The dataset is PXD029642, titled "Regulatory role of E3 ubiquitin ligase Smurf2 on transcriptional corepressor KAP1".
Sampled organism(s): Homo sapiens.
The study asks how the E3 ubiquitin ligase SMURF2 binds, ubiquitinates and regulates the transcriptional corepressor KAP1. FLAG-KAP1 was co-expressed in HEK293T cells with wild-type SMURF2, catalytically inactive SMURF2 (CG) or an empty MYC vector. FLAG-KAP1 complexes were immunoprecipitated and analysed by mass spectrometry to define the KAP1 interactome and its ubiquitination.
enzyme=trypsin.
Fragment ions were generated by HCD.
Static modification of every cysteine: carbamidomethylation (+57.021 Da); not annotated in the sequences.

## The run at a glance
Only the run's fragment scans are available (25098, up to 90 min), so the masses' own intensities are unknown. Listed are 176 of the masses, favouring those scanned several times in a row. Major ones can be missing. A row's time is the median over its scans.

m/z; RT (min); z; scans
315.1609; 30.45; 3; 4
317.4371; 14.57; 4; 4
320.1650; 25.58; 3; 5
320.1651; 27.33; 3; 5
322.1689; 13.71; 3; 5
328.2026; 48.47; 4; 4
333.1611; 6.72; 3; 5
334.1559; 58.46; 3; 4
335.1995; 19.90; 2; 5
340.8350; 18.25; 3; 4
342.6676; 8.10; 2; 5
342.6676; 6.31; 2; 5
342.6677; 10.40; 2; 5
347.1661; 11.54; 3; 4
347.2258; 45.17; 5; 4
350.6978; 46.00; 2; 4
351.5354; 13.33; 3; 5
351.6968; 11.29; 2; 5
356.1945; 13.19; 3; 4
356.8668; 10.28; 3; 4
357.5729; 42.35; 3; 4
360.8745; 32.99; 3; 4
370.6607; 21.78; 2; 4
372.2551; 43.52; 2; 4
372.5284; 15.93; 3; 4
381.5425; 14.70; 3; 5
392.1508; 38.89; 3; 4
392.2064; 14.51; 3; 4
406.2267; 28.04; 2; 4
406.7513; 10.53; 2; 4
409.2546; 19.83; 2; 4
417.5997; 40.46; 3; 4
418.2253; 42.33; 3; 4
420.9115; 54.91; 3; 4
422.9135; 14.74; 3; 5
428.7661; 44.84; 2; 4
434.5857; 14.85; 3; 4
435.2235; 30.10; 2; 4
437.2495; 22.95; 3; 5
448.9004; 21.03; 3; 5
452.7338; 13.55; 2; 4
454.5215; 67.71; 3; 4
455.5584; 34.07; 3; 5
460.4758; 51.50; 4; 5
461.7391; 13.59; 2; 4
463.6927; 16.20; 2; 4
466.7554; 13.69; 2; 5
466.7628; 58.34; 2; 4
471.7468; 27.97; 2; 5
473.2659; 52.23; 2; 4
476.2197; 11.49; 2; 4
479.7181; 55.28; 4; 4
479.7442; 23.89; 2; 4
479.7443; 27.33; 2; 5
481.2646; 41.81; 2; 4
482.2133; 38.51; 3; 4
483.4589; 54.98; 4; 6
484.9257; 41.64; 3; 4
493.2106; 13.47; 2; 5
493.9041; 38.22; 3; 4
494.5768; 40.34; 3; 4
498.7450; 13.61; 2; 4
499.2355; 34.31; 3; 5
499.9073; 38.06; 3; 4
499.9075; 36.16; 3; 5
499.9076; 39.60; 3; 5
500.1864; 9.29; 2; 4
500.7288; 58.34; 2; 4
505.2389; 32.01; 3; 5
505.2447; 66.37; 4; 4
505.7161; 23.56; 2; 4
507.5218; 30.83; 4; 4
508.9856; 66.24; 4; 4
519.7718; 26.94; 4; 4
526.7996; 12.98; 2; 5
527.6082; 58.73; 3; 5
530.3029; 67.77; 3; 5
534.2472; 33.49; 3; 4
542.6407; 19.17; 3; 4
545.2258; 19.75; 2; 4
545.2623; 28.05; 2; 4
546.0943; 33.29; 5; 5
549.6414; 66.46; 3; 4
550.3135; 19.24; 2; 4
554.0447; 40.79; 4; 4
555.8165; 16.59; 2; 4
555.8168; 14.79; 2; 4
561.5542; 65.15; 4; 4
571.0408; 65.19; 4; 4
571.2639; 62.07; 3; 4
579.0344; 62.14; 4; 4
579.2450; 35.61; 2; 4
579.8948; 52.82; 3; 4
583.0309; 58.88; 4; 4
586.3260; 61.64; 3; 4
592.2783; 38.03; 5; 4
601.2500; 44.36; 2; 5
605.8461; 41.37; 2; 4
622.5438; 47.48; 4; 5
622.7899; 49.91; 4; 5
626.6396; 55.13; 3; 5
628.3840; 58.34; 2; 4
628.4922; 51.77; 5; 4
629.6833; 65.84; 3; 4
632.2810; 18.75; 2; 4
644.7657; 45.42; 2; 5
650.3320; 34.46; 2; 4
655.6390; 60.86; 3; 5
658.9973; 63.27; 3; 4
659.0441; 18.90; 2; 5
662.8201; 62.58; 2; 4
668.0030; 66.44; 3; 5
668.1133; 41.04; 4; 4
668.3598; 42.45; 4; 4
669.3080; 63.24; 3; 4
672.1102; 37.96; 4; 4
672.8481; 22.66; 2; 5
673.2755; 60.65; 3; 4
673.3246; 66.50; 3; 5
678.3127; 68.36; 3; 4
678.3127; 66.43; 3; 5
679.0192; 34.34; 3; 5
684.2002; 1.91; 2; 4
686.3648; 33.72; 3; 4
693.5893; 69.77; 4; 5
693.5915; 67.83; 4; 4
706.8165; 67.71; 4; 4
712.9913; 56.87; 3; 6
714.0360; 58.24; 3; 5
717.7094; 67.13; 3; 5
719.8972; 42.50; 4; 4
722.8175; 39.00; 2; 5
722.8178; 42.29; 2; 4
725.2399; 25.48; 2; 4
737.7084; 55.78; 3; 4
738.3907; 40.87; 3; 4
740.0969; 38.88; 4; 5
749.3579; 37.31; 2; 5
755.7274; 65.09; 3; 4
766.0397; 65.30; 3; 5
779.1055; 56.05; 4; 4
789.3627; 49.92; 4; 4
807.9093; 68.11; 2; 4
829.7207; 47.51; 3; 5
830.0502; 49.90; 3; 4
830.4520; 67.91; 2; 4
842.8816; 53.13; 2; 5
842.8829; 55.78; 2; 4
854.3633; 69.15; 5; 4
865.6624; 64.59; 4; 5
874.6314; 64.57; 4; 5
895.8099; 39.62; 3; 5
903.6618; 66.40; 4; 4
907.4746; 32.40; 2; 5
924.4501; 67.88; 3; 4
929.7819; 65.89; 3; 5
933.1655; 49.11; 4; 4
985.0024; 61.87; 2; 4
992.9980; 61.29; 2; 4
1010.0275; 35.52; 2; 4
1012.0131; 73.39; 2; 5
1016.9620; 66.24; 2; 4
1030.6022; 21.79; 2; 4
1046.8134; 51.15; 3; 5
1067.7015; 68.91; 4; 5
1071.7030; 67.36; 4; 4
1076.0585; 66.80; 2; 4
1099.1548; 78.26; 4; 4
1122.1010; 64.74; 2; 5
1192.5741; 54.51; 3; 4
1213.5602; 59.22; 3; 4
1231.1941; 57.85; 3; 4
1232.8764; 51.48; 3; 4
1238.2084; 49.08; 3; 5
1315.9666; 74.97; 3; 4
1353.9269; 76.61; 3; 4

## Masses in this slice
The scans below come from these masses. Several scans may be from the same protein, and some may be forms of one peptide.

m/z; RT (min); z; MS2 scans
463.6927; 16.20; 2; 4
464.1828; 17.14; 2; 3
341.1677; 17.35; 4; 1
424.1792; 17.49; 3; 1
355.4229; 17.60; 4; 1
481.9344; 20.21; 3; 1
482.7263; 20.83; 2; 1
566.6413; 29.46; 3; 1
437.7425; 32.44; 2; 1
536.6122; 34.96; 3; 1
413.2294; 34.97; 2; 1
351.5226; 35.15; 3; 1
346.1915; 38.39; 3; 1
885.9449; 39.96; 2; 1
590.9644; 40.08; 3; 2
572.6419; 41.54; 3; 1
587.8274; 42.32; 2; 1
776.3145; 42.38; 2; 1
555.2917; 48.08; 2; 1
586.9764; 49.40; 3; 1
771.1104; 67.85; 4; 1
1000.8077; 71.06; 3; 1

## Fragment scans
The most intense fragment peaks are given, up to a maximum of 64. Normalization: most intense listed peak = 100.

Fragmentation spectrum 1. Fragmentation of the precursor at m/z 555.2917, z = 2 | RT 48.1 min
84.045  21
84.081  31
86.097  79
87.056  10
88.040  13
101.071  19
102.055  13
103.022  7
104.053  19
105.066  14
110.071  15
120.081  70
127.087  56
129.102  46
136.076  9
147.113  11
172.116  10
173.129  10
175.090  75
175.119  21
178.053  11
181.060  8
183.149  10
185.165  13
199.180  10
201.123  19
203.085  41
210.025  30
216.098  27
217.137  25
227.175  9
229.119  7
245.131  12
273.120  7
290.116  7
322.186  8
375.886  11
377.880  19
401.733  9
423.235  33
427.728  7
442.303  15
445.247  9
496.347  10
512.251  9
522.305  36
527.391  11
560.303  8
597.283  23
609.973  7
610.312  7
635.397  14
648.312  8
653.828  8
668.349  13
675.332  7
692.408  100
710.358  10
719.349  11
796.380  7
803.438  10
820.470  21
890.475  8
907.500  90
Fragment annotation: y1 at 175.12 | y2 at 322.19 | y3 at 423.24 | y4 at 522.31 | y6 at 692.41 | y7 at 820.47 | y8 at 907.50 | b2 at 203.09 | b3 at 290.12 | y7-17 at 803.44 | y7-18(2+) at 401.73 | y8-17 at 890.48 | y8-18(2+) at 445.25 | a2 at 175.09 | int(VT-28) at 173.13 | int(VT) at 201.12 | int(SQ) at 216.10 | int(SQG) at 273.12 | imm. Q-17 at 84.05 | imm. L/I at 86.10 | imm. Q at 101.07 | imm. M at 104.05 | imm. F at 120.08
Proposed peptide: AMSQGLVTFR (prob. 99%)
Protein: Zinc finger protein 527 (ZNF527, Q8NB42)

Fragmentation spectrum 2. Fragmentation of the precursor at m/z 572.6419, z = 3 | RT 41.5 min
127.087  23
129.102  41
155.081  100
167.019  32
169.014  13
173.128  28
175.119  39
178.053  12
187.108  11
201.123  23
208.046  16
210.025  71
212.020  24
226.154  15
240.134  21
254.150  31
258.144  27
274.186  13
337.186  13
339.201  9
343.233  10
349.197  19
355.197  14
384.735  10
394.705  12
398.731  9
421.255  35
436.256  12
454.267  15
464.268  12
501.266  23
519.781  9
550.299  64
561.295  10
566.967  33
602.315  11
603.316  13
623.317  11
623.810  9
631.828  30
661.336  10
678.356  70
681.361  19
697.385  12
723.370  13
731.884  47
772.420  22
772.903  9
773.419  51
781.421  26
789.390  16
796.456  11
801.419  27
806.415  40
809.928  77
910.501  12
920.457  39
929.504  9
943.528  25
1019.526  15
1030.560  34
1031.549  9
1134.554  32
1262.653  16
Fragment annotation: y1 at 175.12 | y2 at 274.19 | y3 at 421.26 | y4 at 550.30 | y5 at 678.36 | y6 at 806.42 | y7 at 920.46 | y8 at 1019.53 | y9 at 1134.55 | y10 at 1262.65 | y10(2+) at 631.83 | y11(2+) at 681.36 | y12(2+) at 731.88 | y13(2+) at 781.42 | y14(2+) at 809.93 | b2 at 155.08 | b3 at 254.15 | b4 at 355.20 | b5 at 454.27 | b7 at 697.39 | b7(2+) at 349.20 | b8 at 796.46 | b8(2+) at 398.73 | b9 at 910.50 | b10(2+) at 519.78 | y5-17 at 661.34 | y6-17 at 789.39 | y6-18(2+) at 394.71 | y8-18(2+) at 501.27 | y10-17(2+) at 623.32 | y12-17(2+) at 723.37 | y13-18(2+) at 772.42 | y13-17(2+) at 772.90 | y14-17(2+) at 801.42 | b4-18 at 337.19 | b5-18 at 436.26 | a2 at 127.09 | a3 at 226.15 | parent-17(3+) at 566.97 | int(VT-28) at 173.13 | int(VT) at 201.12 | int(GVT-18) at 240.13 | int(GVT) at 258.14
Proposed peptide: PGVTVKDVNQQEFVR (prob. 99%)
Protein: Small ribosomal subunit protein eS19 (RPS19, P39019)

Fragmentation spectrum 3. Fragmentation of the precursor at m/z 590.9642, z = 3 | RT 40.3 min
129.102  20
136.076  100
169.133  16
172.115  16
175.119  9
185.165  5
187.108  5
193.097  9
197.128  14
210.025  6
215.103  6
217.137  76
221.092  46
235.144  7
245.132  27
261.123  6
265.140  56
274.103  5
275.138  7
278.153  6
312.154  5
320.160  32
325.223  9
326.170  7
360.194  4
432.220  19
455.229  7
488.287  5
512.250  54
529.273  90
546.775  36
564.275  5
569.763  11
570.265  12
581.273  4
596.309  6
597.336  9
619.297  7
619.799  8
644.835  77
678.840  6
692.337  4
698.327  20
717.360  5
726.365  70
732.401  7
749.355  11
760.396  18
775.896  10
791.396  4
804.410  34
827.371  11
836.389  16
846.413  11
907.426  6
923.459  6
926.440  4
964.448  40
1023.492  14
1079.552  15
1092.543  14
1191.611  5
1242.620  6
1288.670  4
Fragment annotation: y1 at 175.12 | y4 at 432.22 | y5 at 529.27 | y5(2+) at 265.14 | y6 at 692.34 | y7 at 749.36 | y8 at 836.39 | y9 at 907.43 | y10 at 964.45 | y11 at 1092.54 | y11(2+) at 546.78 | y12 at 1191.61 | y12(2+) at 596.31 | y13 at 1288.67 | y13(2+) at 644.84 | y14(2+) at 726.37 | y15(2+) at 775.90 | y16(2+) at 804.41 | b2 at 221.09 | b3 at 320.16 | b11 at 1079.55 | b12 at 1242.62 | y5-17 at 512.25 | y14-18(2+) at 717.36 | a2 at 193.10 | int(PV-28) at 169.13 | int(PV) at 197.13 | int(YP) at 261.12 | int(PVK) at 325.22 | int(VYP) at 360.19 | int(YPVK) at 488.29 | imm. Y at 136.08
Proposed peptide: YGVYPVKGASGYPGAER (prob. 99%)
Protein: Zinc finger protein 738 (ZNF738, Q8NE65)

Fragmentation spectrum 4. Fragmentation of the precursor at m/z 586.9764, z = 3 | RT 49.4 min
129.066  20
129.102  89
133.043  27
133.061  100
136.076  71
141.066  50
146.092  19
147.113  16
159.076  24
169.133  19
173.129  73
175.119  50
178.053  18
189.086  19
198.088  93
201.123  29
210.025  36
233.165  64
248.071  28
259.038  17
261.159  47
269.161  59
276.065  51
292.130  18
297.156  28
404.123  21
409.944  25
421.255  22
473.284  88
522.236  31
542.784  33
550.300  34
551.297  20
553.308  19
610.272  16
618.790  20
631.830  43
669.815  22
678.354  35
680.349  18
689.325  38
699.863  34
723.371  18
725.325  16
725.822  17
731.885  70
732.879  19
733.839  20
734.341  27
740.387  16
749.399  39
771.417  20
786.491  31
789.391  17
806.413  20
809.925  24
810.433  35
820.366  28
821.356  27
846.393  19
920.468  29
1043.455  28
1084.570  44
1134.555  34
Against scan 2, this peptide measures about 43.00 Da heavier. Shared peaks include that scan's y4, y5, y6, y7, y9, y10(2+), y12(2+) and y14(2+). Shifted by that mass: that scan's b2 to 198.09, b3 to 297.16, b7 to 740.39.
Fragment annotation: y1 at 175.12 | y3 at 421.26 | y4 at 550.30 | y5 at 678.35 | y6 at 806.41 | y7 at 920.47 | y9 at 1134.56 | y10(2+) at 631.83 | y12(2+) at 731.89 | y14(2+) at 809.93 | b1 at 141.07 | b2 at 198.09 | b3 at 297.16 | b7 at 740.39 | y6-17 at 789.39 | b7-17 at 723.37 | a3 at 269.16 | y14(2+) 13C at 810.43
Proposed peptide: [+43.0058]-PGVTVKDVNQQEFVR (prob. 80%) / another sequence or form (prob. 20%)
Protein: Small ribosomal subunit protein eS19 (RPS19, P39019), if the peptide is right

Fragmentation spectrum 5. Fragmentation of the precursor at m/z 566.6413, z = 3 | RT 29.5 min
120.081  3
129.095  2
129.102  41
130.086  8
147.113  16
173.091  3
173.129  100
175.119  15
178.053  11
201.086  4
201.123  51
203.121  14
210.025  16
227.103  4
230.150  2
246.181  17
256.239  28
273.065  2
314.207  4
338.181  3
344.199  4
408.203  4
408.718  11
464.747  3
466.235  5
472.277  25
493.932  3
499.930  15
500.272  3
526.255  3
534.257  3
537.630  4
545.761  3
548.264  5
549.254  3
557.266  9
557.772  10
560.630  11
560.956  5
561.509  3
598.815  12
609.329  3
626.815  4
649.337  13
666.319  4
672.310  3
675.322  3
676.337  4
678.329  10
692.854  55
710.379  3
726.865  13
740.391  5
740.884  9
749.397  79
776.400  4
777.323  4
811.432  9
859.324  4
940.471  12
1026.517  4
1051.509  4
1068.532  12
Fragment annotation: y1 at 147.11 | y2 at 246.18 | y4 at 472.28 | y5 at 609.33 | y6 at 710.38 | y7 at 811.43 | y8 at 940.47 | y9 at 1068.53 | y10(2+) at 598.82 | y11(2+) at 649.34 | y12(2+) at 692.85 | y13(2+) at 749.40 | y13(3+) at 499.93 | y14(3+) at 537.63 | b2 at 201.12 | b3 at 314.21 | b13(2+) at 726.87 | b14(2+) at 776.40 | y1-18 at 129.10 | y1-17 at 130.09 | y9-17 at 1051.51 | y9-17(2+) at 526.26 | y13-18(2+) at 740.39 | y13-17(2+) at 740.88 | a2 at 173.13 | parent-18(3+) at 560.63 | parent-17(3+) at 560.96 | int(PE) at 227.10 | int(TK) at 230.15
Proposed peptide: SLLSTKQETTHPEVK (prob. 99%)
Protein: Zinc finger protein 567 (ZNF567, Q8N184)

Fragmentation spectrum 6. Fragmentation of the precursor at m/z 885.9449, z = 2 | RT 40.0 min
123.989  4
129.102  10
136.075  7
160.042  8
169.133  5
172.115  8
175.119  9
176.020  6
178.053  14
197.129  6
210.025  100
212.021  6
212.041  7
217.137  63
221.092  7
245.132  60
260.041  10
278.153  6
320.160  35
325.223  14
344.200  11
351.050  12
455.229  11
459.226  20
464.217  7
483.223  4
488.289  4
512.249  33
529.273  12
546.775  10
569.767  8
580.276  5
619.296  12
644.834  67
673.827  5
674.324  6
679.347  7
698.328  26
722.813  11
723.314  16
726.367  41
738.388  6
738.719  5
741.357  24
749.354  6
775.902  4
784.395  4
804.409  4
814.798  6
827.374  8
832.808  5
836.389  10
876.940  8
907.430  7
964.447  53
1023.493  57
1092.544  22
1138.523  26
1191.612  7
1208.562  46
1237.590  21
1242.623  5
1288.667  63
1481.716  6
The same neutral mass as scan 3, in a different charge state and at about the same time. Recurring here: scan 3's y11, y11(2+), y12, y13, y13(2+), y14(2+), y15(2+) and y16(2+).
Fragment annotation: y1 at 175.12 | y5 at 529.27 | y7 at 749.35 | y8 at 836.39 | y9 at 907.43 | y10 at 964.45 | y11 at 1092.54 | y11(2+) at 546.78 | y12 at 1191.61 | y13 at 1288.67 | y13(2+) at 644.83 | y14(2+) at 726.37 | y15(2+) at 775.90 | y16(2+) at 804.41 | b2 at 221.09 | b3 at 320.16 | b4 at 483.22 | b5 at 580.28 | b6 at 679.35 | b12 at 1242.62 | y5-17 at 512.25 | y6-18 at 674.32 | a4 at 455.23 | parent-18(2+) at 876.94 | int(PVK) at 325.22 | int(YPVK) at 488.29 | imm. Y at 136.08
Proposed peptide: YGVYPVKGASGYPGAER (prob. 99%)
Protein: Zinc finger protein 738 (ZNF738, Q8NE65)

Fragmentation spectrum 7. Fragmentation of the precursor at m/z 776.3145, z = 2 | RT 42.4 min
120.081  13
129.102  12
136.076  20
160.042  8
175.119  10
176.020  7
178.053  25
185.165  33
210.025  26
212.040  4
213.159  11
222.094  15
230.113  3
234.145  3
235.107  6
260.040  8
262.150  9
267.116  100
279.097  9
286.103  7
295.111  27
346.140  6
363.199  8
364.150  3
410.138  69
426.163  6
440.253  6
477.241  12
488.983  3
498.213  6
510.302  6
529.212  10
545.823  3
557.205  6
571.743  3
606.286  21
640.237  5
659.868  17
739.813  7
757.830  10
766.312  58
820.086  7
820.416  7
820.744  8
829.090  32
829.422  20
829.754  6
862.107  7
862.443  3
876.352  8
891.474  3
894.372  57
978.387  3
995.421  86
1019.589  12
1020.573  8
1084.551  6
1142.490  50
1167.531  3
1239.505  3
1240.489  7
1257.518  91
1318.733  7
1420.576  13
Fragment annotation: y1 at 175.12 | y2 at 262.15 | y3 at 363.20 | y4 at 477.24 | y5 at 606.29 | y6 at 766.31 | y7 at 894.37 | y8 at 995.42 | y8(2+) at 498.21 | y9 at 1142.49 | y9(2+) at 571.74 | y10 at 1257.52 | y11 at 1420.58 | b2 at 295.11 | b3 at 410.14 | b4 at 557.21 | y8-17 at 978.39 | y10-18 at 1239.51 | y10-17 at 1240.49 | b5-18 at 640.24 | a2 at 267.12 | a4 at 529.21 | int(TQ) at 230.11 | int(YD) at 279.10 | int(DFT-18) at 346.14 | int(DFT) at 364.15 | int(YDF) at 426.16 | imm. F at 120.08 | imm. Y at 136.08
Proposed peptide: MYDFTQCENTSR (prob. 99%)
Protein: Zinc finger protein 114 (ZNF114, Q8NC26)

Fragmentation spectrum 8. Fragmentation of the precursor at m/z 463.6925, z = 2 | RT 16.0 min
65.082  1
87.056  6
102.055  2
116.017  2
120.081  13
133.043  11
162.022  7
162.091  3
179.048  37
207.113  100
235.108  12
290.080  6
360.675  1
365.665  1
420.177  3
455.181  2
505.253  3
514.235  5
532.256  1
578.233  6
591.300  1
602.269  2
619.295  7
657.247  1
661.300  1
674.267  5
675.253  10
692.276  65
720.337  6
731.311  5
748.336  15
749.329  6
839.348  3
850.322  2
Fragment annotation: y1 at 179.05 | y4 at 578.23 | y5 at 692.28 | y6 at 839.35 | y6(2+) at 420.18 | b2 at 235.11 | b4 at 505.25 | b5 at 619.30 | b6 at 748.34 | y2-18 at 290.08 | y5-18 at 674.27 | y5-17 at 675.25 | b5-17 at 602.27 | b6-17 at 731.31 | b6-18(2+) at 365.67 | a2 at 207.11 | a5 at 591.30 | a6 at 720.34 | parent-17(2+) at 455.18 | int(NRNE) at 514.24 | imm. N at 87.06 | imm. E at 102.06 | imm. F at 120.08 | imm. C(cam) at 133.04
Proposed peptide: SFNRNEC (prob. 99%)

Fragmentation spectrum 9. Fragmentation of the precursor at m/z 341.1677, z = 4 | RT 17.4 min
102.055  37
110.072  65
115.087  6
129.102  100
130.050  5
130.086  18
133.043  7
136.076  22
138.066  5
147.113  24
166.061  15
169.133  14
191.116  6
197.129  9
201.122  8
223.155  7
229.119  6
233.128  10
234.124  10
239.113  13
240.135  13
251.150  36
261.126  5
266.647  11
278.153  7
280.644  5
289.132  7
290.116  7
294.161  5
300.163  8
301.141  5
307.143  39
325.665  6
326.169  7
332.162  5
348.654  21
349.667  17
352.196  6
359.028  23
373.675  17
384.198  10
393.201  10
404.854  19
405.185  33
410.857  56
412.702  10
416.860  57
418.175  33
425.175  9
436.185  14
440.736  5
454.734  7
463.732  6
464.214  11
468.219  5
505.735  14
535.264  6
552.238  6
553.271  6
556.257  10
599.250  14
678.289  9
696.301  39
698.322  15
Fragment annotation: y1 at 147.11 | y2 at 307.14 | y3 at 436.19 | y4 at 599.25 | y5 at 696.30 | y5(2+) at 348.65 | y6(2+) at 412.70 | y8(2+) at 505.74 | y9(2+) at 556.26 | y10(3+) at 416.86 | b2 at 251.15 | b3 at 352.20 | y1-18 at 129.10 | y1-17 at 130.09 | y2-18 at 289.13 | y2-17 at 290.12 | y3-18 at 418.18 | y5-18 at 678.29 | y7-18(2+) at 468.22 | b8-18(2+) at 454.73 | a2 at 223.16 | int(HT) at 239.11 | int(HTGE) at 425.18 | imm. E at 102.06 | imm. H at 110.07 | imm. C(cam) at 133.04 | imm. Y at 136.08
Proposed peptide: IHTGEKPYECK (prob. 90%)
Protein: Zinc finger protein 709 (ZNF709, Q8N972) (or a close relative)

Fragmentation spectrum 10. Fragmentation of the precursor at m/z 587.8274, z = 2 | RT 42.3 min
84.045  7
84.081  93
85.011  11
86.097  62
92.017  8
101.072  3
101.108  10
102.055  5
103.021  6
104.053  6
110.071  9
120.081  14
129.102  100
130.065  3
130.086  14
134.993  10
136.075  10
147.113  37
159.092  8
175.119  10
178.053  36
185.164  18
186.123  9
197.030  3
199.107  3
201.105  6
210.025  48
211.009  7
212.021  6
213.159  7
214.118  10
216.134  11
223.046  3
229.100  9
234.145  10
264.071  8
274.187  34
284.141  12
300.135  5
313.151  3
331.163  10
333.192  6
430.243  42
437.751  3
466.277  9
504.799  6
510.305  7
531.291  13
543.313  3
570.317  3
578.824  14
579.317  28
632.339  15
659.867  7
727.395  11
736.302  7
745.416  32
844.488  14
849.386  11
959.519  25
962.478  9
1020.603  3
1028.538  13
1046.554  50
Fragment annotation: y1 at 147.11 | y2 at 333.19 | y3 at 430.24 | y4 at 531.29 | y5 at 632.34 | y7 at 844.49 | y8 at 959.52 | y9 at 1046.55 | b2 at 216.13 | b3 at 331.16 | b5 at 543.31 | b7 at 745.42 | b9 at 1028.54 | y1-18 at 129.10 | y1-17 at 130.09 | b2-17 at 199.11 | b3-18 at 313.15 | b7-18 at 727.40 | a1 at 101.11 | parent-18(2+) at 578.82 | parent-17(2+) at 579.32 | int(VL-28) at 185.16 | int(VL) at 213.16 | int(PW) at 284.14 | imm. K-17 at 84.08 | imm. L/I at 86.10 | imm. W at 159.09
Proposed peptide: KSDVLTTPWK (prob. 99%)
Protein: Tyrosine-protein kinase JAK1 (JAK1, P23458)

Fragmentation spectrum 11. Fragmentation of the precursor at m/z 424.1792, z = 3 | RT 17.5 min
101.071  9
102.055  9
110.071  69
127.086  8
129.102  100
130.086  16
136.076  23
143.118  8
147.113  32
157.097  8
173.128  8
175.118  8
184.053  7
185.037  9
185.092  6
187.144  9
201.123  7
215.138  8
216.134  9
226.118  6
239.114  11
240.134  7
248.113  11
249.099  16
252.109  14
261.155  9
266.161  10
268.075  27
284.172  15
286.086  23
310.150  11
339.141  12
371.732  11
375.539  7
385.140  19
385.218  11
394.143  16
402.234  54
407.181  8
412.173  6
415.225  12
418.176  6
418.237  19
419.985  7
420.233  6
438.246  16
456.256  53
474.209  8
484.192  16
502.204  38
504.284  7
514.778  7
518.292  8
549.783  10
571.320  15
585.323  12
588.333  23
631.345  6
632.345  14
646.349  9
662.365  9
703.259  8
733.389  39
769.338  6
Fragment annotation: -
Proposed peptide: unknown

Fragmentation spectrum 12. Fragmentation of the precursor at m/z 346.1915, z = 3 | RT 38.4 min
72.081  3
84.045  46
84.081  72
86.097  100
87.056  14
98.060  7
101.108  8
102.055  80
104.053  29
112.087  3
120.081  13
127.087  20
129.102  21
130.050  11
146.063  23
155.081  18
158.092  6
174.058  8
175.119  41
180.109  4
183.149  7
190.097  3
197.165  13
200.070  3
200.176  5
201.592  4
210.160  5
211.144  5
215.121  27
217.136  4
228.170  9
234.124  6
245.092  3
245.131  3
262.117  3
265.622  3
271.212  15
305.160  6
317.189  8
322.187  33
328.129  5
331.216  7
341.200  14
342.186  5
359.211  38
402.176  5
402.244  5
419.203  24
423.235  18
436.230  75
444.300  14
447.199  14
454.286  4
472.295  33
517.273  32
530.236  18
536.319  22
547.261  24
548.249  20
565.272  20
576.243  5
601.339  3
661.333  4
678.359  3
Fragment annotation: y1 at 175.12 | y2 at 322.19 | y3 at 436.23 | y4 at 565.27 | y5 at 678.36 | b2 at 228.17 | b3 at 359.21 | b3(2+) at 180.11 | b4 at 472.30 | b5 at 601.34 | y1-17 at 158.09 | y2-17 at 305.16 | y3-17 at 419.20 | y4-18 at 547.26 | y4-17 at 548.25 | y5-17 at 661.33 | b2-18 at 210.16 | b2-17 at 211.14 | b3-18 at 341.20 | b3-17 at 342.19 | b4-18 at 454.29 | a1 at 101.11 | a2 at 200.18 | a3 at 331.22 | a4 at 444.30 | int(ML-28) at 217.14 | int(NF-28) at 234.12 | int(ML) at 245.13 | int(NF) at 262.12 | imm. V at 72.08 | imm. E-18 at 84.05 | imm. K-17 at 84.08 | imm. L/I at 86.10 | imm. N at 87.06 | imm. E at 102.06 | imm. M at 104.05 | imm. R-17 at 112.09 | imm. F at 120.08
Proposed peptide: KVMLENFR (prob. 99%)
Protein: Zinc finger protein 738 (ZNF738, Q8NE65)

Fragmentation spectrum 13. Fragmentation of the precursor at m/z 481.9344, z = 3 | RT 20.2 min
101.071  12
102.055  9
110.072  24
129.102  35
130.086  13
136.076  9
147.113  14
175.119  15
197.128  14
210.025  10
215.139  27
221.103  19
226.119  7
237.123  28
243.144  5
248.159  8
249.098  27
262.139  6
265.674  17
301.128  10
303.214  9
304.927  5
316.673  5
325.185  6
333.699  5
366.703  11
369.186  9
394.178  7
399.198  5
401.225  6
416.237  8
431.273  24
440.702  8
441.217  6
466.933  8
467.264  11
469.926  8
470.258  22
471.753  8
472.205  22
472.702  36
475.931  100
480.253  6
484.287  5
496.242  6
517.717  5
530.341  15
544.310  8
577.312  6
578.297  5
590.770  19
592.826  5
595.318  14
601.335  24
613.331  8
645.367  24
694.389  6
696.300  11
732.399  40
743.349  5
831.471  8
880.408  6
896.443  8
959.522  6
Fragment annotation: -
Proposed peptide: none found

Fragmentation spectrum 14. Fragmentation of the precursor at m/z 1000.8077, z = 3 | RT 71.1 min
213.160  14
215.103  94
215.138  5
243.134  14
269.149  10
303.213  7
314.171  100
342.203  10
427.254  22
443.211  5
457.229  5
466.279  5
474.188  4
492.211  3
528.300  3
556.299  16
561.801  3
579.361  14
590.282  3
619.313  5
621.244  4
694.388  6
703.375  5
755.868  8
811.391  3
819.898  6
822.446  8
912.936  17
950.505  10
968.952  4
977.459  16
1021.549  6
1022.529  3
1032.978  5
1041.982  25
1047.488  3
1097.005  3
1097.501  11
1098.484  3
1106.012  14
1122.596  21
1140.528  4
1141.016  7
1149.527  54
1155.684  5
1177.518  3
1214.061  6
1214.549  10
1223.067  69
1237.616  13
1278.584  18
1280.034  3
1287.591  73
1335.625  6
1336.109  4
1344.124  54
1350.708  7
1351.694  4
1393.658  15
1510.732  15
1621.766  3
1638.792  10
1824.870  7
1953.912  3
Fragment annotation: y2 at 303.21 | y3 at 466.28 | y4 at 579.36 | y5 at 694.39 | y6 at 822.45 | y7 at 950.51 | y8 at 1021.55 | y9 at 1122.60 | y9(2+) at 561.80 | y10 at 1237.62 | y10(2+) at 619.31 | y11 at 1350.71 | y12 at 1510.73 | y12(2+) at 755.87 | y13 at 1638.79 | y13(2+) at 819.90 | y14 at 1824.87 | y14(2+) at 912.94 | y15 at 1953.91 | y15(2+) at 977.46 | y16(2+) at 1041.98 | y17(2+) at 1106.01 | y18(2+) at 1149.53 | y19(2+) at 1223.07 | y20(2+) at 1287.59 | y21(2+) at 1344.12 | y22(2+) at 1393.66 | b2 at 215.10 | b3 at 314.17 | b4 at 427.25 | b5 at 556.30 | y13-17 at 1621.77 | y13-17(2+) at 811.39 | y15-17(2+) at 968.95 | y16-18(2+) at 1032.98 | y17-18(2+) at 1097.01 | y17-17(2+) at 1097.50 | y18-18(2+) at 1140.53 | y18-17(2+) at 1141.02 | y19-18(2+) at 1214.06 | y19-17(2+) at 1214.55 | y20-18(2+) at 1278.58 | a5 at 528.30 | int(VI) at 213.16 | int(IE-28) at 215.14 | int(IE) at 243.13 | int(VIE) at 342.20 | int(EFSQ) at 492.21
Proposed peptide: DVVIEFSQEEWQCLDTAQQDLYRK (prob. 99%)
Protein: Zinc finger protein 738 (ZNF738, Q8NE65)

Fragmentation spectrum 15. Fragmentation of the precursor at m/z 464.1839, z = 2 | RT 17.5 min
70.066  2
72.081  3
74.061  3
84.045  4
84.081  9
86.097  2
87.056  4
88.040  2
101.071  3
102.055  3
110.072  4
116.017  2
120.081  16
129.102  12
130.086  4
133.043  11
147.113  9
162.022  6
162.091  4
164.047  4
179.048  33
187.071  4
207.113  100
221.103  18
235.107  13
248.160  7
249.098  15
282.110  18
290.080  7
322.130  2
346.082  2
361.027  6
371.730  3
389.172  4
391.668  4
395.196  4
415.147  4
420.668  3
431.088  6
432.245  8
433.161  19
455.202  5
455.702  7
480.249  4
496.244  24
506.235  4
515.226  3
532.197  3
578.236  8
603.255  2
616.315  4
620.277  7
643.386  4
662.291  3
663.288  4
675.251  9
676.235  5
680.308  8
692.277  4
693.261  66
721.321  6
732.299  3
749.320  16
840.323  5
Relative to scan 8, the neutral mass is about 0.98 Da heavier. Shared peaks include that scan's b2, y1 and y4. Moved by the same mass: scan 8's b4 to 506.24, b5 to 620.28, b6 to 749.32, y5 to 693.26, y6 to 840.32.
Fragment annotation: y1 at 179.05 | y4 at 578.24 | y5 at 693.26 | y6 at 840.32 | y6(2+) at 420.67 | b2 at 235.11 | b4 at 506.24 | b5 at 620.28 | b6 at 749.32 | y2-18 at 290.08 | y5-18 at 675.25 | y5-17 at 676.24 | b5-17 at 603.26 | b6-17 at 732.30 | a2 at 207.11 | a6 at 721.32 | imm. E-18 at 84.05 | imm. N at 87.06 | imm. E at 102.06 | imm. F at 120.08 | imm. C(cam) at 133.04
Proposed peptide: SFN[+0.9840]RNEC (prob. 99%)

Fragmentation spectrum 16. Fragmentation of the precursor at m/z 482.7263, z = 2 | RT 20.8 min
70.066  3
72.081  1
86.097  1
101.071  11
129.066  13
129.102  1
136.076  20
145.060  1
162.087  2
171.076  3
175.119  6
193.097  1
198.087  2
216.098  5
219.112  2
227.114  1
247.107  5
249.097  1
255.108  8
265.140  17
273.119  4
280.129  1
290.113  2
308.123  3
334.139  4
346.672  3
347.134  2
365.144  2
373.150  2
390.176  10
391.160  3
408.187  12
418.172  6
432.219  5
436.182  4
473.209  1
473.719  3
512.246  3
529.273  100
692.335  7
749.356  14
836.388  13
Compared with scan 3, the neutral mass is about 806.43 Da lighter. Recurring here: scan 3's y1, y4, y5, y5(2+), y6, y7 and y8. Shifted by that mass: that scan's b11 to 273.12 (b4 here), b12 to 436.18 (b5 here).
Fragment annotation: y1 at 175.12 | y4 at 432.22 | y5 at 529.27 | y5(2+) at 265.14 | y6 at 692.34 | y6(2+) at 346.67 | y7 at 749.36 | y8 at 836.39 | b2 at 129.07 | b3 at 216.10 | b4 at 273.12 | b5 at 436.18 | y5-17 at 512.25 | b3-18 at 198.09 | b4-18 at 255.11 | b5-18 at 418.17 | a2 at 101.07 | a5 at 408.19 | parent-18(2+) at 473.72 | int(SG) at 145.06 | int(SGY-18) at 290.11 | int(SGY) at 308.12 | imm. P at 70.07 | imm. Y at 136.08
Proposed peptide: GASGYPGAER (prob. 99%)
Protein: Zinc finger protein 738 (ZNF738, Q8NE65)

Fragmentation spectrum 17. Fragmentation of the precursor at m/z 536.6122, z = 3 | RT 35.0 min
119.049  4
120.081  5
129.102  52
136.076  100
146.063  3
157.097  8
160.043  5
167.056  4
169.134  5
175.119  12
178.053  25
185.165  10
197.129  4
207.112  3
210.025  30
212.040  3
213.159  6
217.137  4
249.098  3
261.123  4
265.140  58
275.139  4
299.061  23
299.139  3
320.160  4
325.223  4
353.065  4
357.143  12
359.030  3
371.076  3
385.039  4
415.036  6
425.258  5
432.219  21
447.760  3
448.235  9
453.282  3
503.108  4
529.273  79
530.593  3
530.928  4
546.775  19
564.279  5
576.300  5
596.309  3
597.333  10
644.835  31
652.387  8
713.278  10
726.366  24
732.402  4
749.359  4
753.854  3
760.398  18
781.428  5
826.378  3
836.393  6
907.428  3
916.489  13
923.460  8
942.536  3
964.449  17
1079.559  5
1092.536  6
Compared with scan 3, this peptide measures about 163.06 Da lighter. Recurring here: that scan's y8, y9, y10, y11, y11(2+), y12(2+), y13(2+) and y14(2+). Shifted by that mass: scan 3's b11 to 916.49 (b10 here), b12 to 1079.56 (b11 here).
Fragment annotation: y1 at 175.12 | y4 at 432.22 | y5 at 529.27 | y5(2+) at 265.14 | y7 at 749.36 | y8 at 836.39 | y9 at 907.43 | y10 at 964.45 | y11 at 1092.54 | y11(2+) at 546.78 | y12(2+) at 596.31 | y13(2+) at 644.84 | y14(2+) at 726.37 | b2 at 157.10 | b3 at 320.16 | b10 at 916.49 | b11 at 1079.56 | a2 at 129.10 | int(PV-28) at 169.13 | int(PV) at 197.13 | int(YP) at 261.12 | int(PVK) at 325.22 | int(PVKGA) at 453.28 | imm. Y at 136.08
Proposed peptide: GVYPVKGASGYPGAER (prob. 99%)
Protein: Zinc finger protein 738 (ZNF738, Q8NE65)

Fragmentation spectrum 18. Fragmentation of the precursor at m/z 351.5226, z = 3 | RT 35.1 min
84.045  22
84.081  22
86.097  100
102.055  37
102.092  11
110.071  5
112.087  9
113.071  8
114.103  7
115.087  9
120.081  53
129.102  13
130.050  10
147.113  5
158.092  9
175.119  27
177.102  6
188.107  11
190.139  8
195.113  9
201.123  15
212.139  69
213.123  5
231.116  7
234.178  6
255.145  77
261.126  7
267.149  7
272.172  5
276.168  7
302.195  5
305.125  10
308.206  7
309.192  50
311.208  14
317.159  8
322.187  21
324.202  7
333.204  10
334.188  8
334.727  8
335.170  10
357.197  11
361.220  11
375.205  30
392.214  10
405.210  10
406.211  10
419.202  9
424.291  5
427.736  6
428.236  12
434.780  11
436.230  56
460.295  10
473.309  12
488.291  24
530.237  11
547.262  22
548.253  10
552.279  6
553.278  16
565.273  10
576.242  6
Compared with scan 12, this peptide measures about 15.99 Da heavier. Recurring here: scan 12's y1, y2, y3 and y4. Shifted by that mass, divided by the ion's charge: that scan's b3 to 375.21, b3(2+) to 188.11, b4 to 488.29.
Fragment annotation: y1 at 175.12 | y2 at 322.19 | y3 at 436.23 | y4 at 565.27 | b3 at 375.21 | b3(2+) at 188.11 | b4 at 488.29 | y1-17 at 158.09 | y3-17 at 419.20 | y4-18 at 547.26 | b3-64 at 311.21 | b3-18 at 357.20 | b4-64 at 424.29 | a4 at 460.30 | imm. E-18 at 84.05 | imm. K-17 at 84.08 | imm. L/I at 86.10 | imm. E at 102.06 | imm. R-17 at 112.09 | imm. F at 120.08
Proposed peptide: KVM[+15.9949]LENFR (prob. 98%)
Protein: Zinc finger protein 738 (ZNF738, Q8NE65)

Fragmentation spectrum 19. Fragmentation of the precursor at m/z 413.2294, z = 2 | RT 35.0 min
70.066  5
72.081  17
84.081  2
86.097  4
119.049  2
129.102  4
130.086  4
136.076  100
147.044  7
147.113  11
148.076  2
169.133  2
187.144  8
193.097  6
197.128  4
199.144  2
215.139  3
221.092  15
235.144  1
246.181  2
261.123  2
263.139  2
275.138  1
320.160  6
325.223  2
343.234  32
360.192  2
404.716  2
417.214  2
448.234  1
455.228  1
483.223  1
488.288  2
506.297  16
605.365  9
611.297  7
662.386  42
Against scan 3, the neutral mass is about 945.43 Da lighter. The peaks in common include scan 3's b2 and b3. Shifted by that mass: scan 3's y11 to 147.11 (y1 here), y12 to 246.18 (y2 here), y13 to 343.23 (y3 here).
Fragment annotation: y1 at 147.11 | y2 at 246.18 | y3 at 343.23 | y4 at 506.30 | y5 at 605.37 | y6 at 662.39 | b2 at 221.09 | b3 at 320.16 | b4 at 483.22 | y1-18 at 129.10 | y1-17 at 130.09 | y3-18 at 325.22 | y4-18 at 488.29 | a2 at 193.10 | a4 at 455.23 | parent-17(2+) at 404.72 | int(PV-28) at 169.13 | int(PV) at 197.13 | int(VY-28) at 235.14 | int(YP) at 261.12 | int(VY) at 263.14 | int(VYP) at 360.19 | int(GVYP) at 417.21 | imm. P at 70.07 | imm. V at 72.08 | imm. K-17 at 84.08 | imm. Y at 136.08
Proposed peptide: YGVYPVK (prob. 99%)
Protein: Zinc finger protein 738 (ZNF738, Q8NE65)

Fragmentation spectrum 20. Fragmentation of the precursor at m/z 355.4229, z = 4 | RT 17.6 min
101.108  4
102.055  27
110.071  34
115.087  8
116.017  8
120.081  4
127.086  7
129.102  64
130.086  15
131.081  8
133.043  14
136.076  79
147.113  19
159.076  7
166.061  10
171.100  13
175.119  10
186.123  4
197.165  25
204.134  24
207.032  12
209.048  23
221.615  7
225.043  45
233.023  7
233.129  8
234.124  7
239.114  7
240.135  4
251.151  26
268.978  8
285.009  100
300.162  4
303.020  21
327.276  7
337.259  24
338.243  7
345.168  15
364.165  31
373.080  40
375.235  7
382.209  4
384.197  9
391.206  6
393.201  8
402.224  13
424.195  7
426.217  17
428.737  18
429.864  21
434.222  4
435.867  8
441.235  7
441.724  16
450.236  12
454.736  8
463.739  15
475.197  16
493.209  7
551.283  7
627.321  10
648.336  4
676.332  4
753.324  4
Fragment annotation: y1 at 147.11 | y2 at 204.13 | y3 at 364.17 | y4 at 493.21 | y6 at 753.32 | y11(3+) at 435.87 | b2 at 251.15 | b7(2+) at 382.21 | b8(2+) at 463.74 | y1-18 at 129.10 | y1-17 at 130.09 | y2-18 at 186.12 | y4-18 at 475.20 | b4-18 at 391.21 | b8-18(2+) at 454.74 | imm. K at 101.11 | imm. E at 102.06 | imm. H at 110.07 | imm. C(cam) at 133.04 | imm. Y at 136.08
Proposed peptide: IHTGEKPYECGK (prob. 99%)
Protein: Zinc finger protein 114 (ZNF114, Q8NC26) (or a close relative)

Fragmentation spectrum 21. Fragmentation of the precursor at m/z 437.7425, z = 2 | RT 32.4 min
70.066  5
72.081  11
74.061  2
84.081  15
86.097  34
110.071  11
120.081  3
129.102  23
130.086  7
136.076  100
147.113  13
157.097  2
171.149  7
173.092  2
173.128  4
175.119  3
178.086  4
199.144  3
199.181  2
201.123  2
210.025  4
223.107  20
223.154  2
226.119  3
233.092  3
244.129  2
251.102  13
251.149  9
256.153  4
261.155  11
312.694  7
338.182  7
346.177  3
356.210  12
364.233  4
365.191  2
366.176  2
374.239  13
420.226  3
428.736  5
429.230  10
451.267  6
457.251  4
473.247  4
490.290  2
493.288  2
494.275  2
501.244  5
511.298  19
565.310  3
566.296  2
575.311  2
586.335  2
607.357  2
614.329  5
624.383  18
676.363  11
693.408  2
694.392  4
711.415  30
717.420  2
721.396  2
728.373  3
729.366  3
Fragment annotation: y1 at 147.11 | y2 at 261.16 | y3 at 374.24 | y4 at 511.30 | y4(2+) at 256.15 | y5 at 624.38 | y5(2+) at 312.69 | y6 at 711.42 | y6(2+) at 356.21 | b2 at 251.10 | b4 at 501.24 | b5 at 614.33 | b6 at 728.37 | y1-18 at 129.10 | y1-17 at 130.09 | y2-17 at 244.13 | y4-18 at 493.29 | y4-17 at 494.28 | y5-17 at 607.36 | y6-18 at 693.41 | y6-17 at 694.39 | b2-18 at 233.09 | b3-18 at 346.18 | a2 at 223.11 | a4 at 473.25 | a5 at 586.34 | parent-18(2+) at 428.74 | parent-17(2+) at 429.23 | int(SL-28) at 173.13 | int(SL) at 201.12 | int(LH-28) at 223.15 | int(LH) at 251.15 | int(SLH) at 338.18 | int(LHL) at 364.23 | int(HLN) at 365.19 | int(SLHL) at 451.27 | imm. K-17 at 84.08 | imm. L/I at 86.10 | imm. H at 110.07 | imm. Y at 136.08
Proposed peptide: YSLHLNK (prob. 99%)
Protein: Zinc finger protein 114 (ZNF114, Q8NC26)

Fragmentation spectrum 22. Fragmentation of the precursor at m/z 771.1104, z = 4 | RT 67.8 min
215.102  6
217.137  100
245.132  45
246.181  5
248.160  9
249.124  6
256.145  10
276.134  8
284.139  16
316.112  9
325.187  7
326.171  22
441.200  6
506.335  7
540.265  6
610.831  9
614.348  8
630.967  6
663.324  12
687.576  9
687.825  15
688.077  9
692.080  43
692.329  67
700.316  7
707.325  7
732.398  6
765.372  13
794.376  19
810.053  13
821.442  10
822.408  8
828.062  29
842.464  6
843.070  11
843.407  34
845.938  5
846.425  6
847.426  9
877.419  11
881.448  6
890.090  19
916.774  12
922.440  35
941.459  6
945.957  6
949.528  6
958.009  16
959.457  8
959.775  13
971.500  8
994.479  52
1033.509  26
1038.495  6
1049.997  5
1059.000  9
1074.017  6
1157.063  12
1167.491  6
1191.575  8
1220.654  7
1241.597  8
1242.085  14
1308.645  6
Fragment annotation: y2 at 246.18 | y4 at 506.34 | y7 at 821.44 | y8 at 949.53 | y15(2+) at 941.46 | y17(2+) at 1038.50 | y18(2+) at 1074.02 | y19(3+) at 765.37 | y20(3+) at 794.38 | y21(2+) at 1241.60 | y21(3+) at 828.06 | y22(3+) at 890.09 | y23(3+) at 922.44 | y23(4+) at 692.08 | b3 at 316.11 | y6-18 at 732.40 | y23(4+) 13C at 692.33
Proposed peptide: GEEPWTSFAGHTCLEENWKAEDFLVK picked at isotope +1 (prob. 90%)
Protein: Zinc finger protein 567 (ZNF567, Q8N184)

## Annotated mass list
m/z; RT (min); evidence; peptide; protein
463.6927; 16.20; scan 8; SFNRNEC; -
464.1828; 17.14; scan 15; SFN[+0.9840]RNEC; -
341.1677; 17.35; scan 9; IHTGEKPYECK; ZNF709 (or a close relative)
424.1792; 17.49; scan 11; unlabelled; -
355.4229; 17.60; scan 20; IHTGEKPYECGK; ZNF114 (or a close relative)
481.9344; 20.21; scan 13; unlabelled; -
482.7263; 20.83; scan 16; GASGYPGAER; ZNF738
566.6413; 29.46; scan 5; SLLSTKQETTHPEVK; ZNF567
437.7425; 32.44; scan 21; YSLHLNK; ZNF114
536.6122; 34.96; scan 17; GVYPVKGASGYPGAER; ZNF738
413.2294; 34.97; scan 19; YGVYPVK; ZNF738
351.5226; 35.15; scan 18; KVM[+15.9949]LENFR; ZNF738
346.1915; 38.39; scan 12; KVMLENFR; ZNF738
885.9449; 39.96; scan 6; YGVYPVKGASGYPGAER; ZNF738
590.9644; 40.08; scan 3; YGVYPVKGASGYPGAER; ZNF738
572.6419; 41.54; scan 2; PGVTVKDVNQQEFVR; RPS19
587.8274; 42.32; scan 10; KSDVLTTPWK; JAK1
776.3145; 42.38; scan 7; MYDFTQCENTSR; ZNF114
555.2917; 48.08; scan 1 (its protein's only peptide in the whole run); AMSQGLVTFR; ZNF527 (rests on one peptide)
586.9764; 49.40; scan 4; [+43.0058]-PGVTVKDVNQQEFVR (uncertain); RPS19, if the peptide is right
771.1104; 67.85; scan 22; GEEPWTSFAGHTCLEENWKAEDFLVK picked at isotope +1; ZNF567
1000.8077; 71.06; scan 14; DVVIEFSQEEWQCLDTAQQDLYRK; ZNF738

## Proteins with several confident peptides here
- Scans 3, 6, 12, 14, 16, 17, 18 and 19: 6 peptides of Zinc finger protein 738 (ZNF738, Q8NE65). These scans cover residues 6-22 and 39-69 of its 375 residues.
- Scans 5 and 22: 2 peptides of Zinc finger protein 567 (ZNF567, Q8N184). These scans cover residues 61-86 and 168-182 of its 647 residues.
- Scans 7, 20 and 21: 3 peptides of Zinc finger protein 114 (ZNF114, Q8NC26). These scans cover residues 247-258, 325-336 and 343-349 of its 417 residues. 1 of the peptides could also come from a close relative.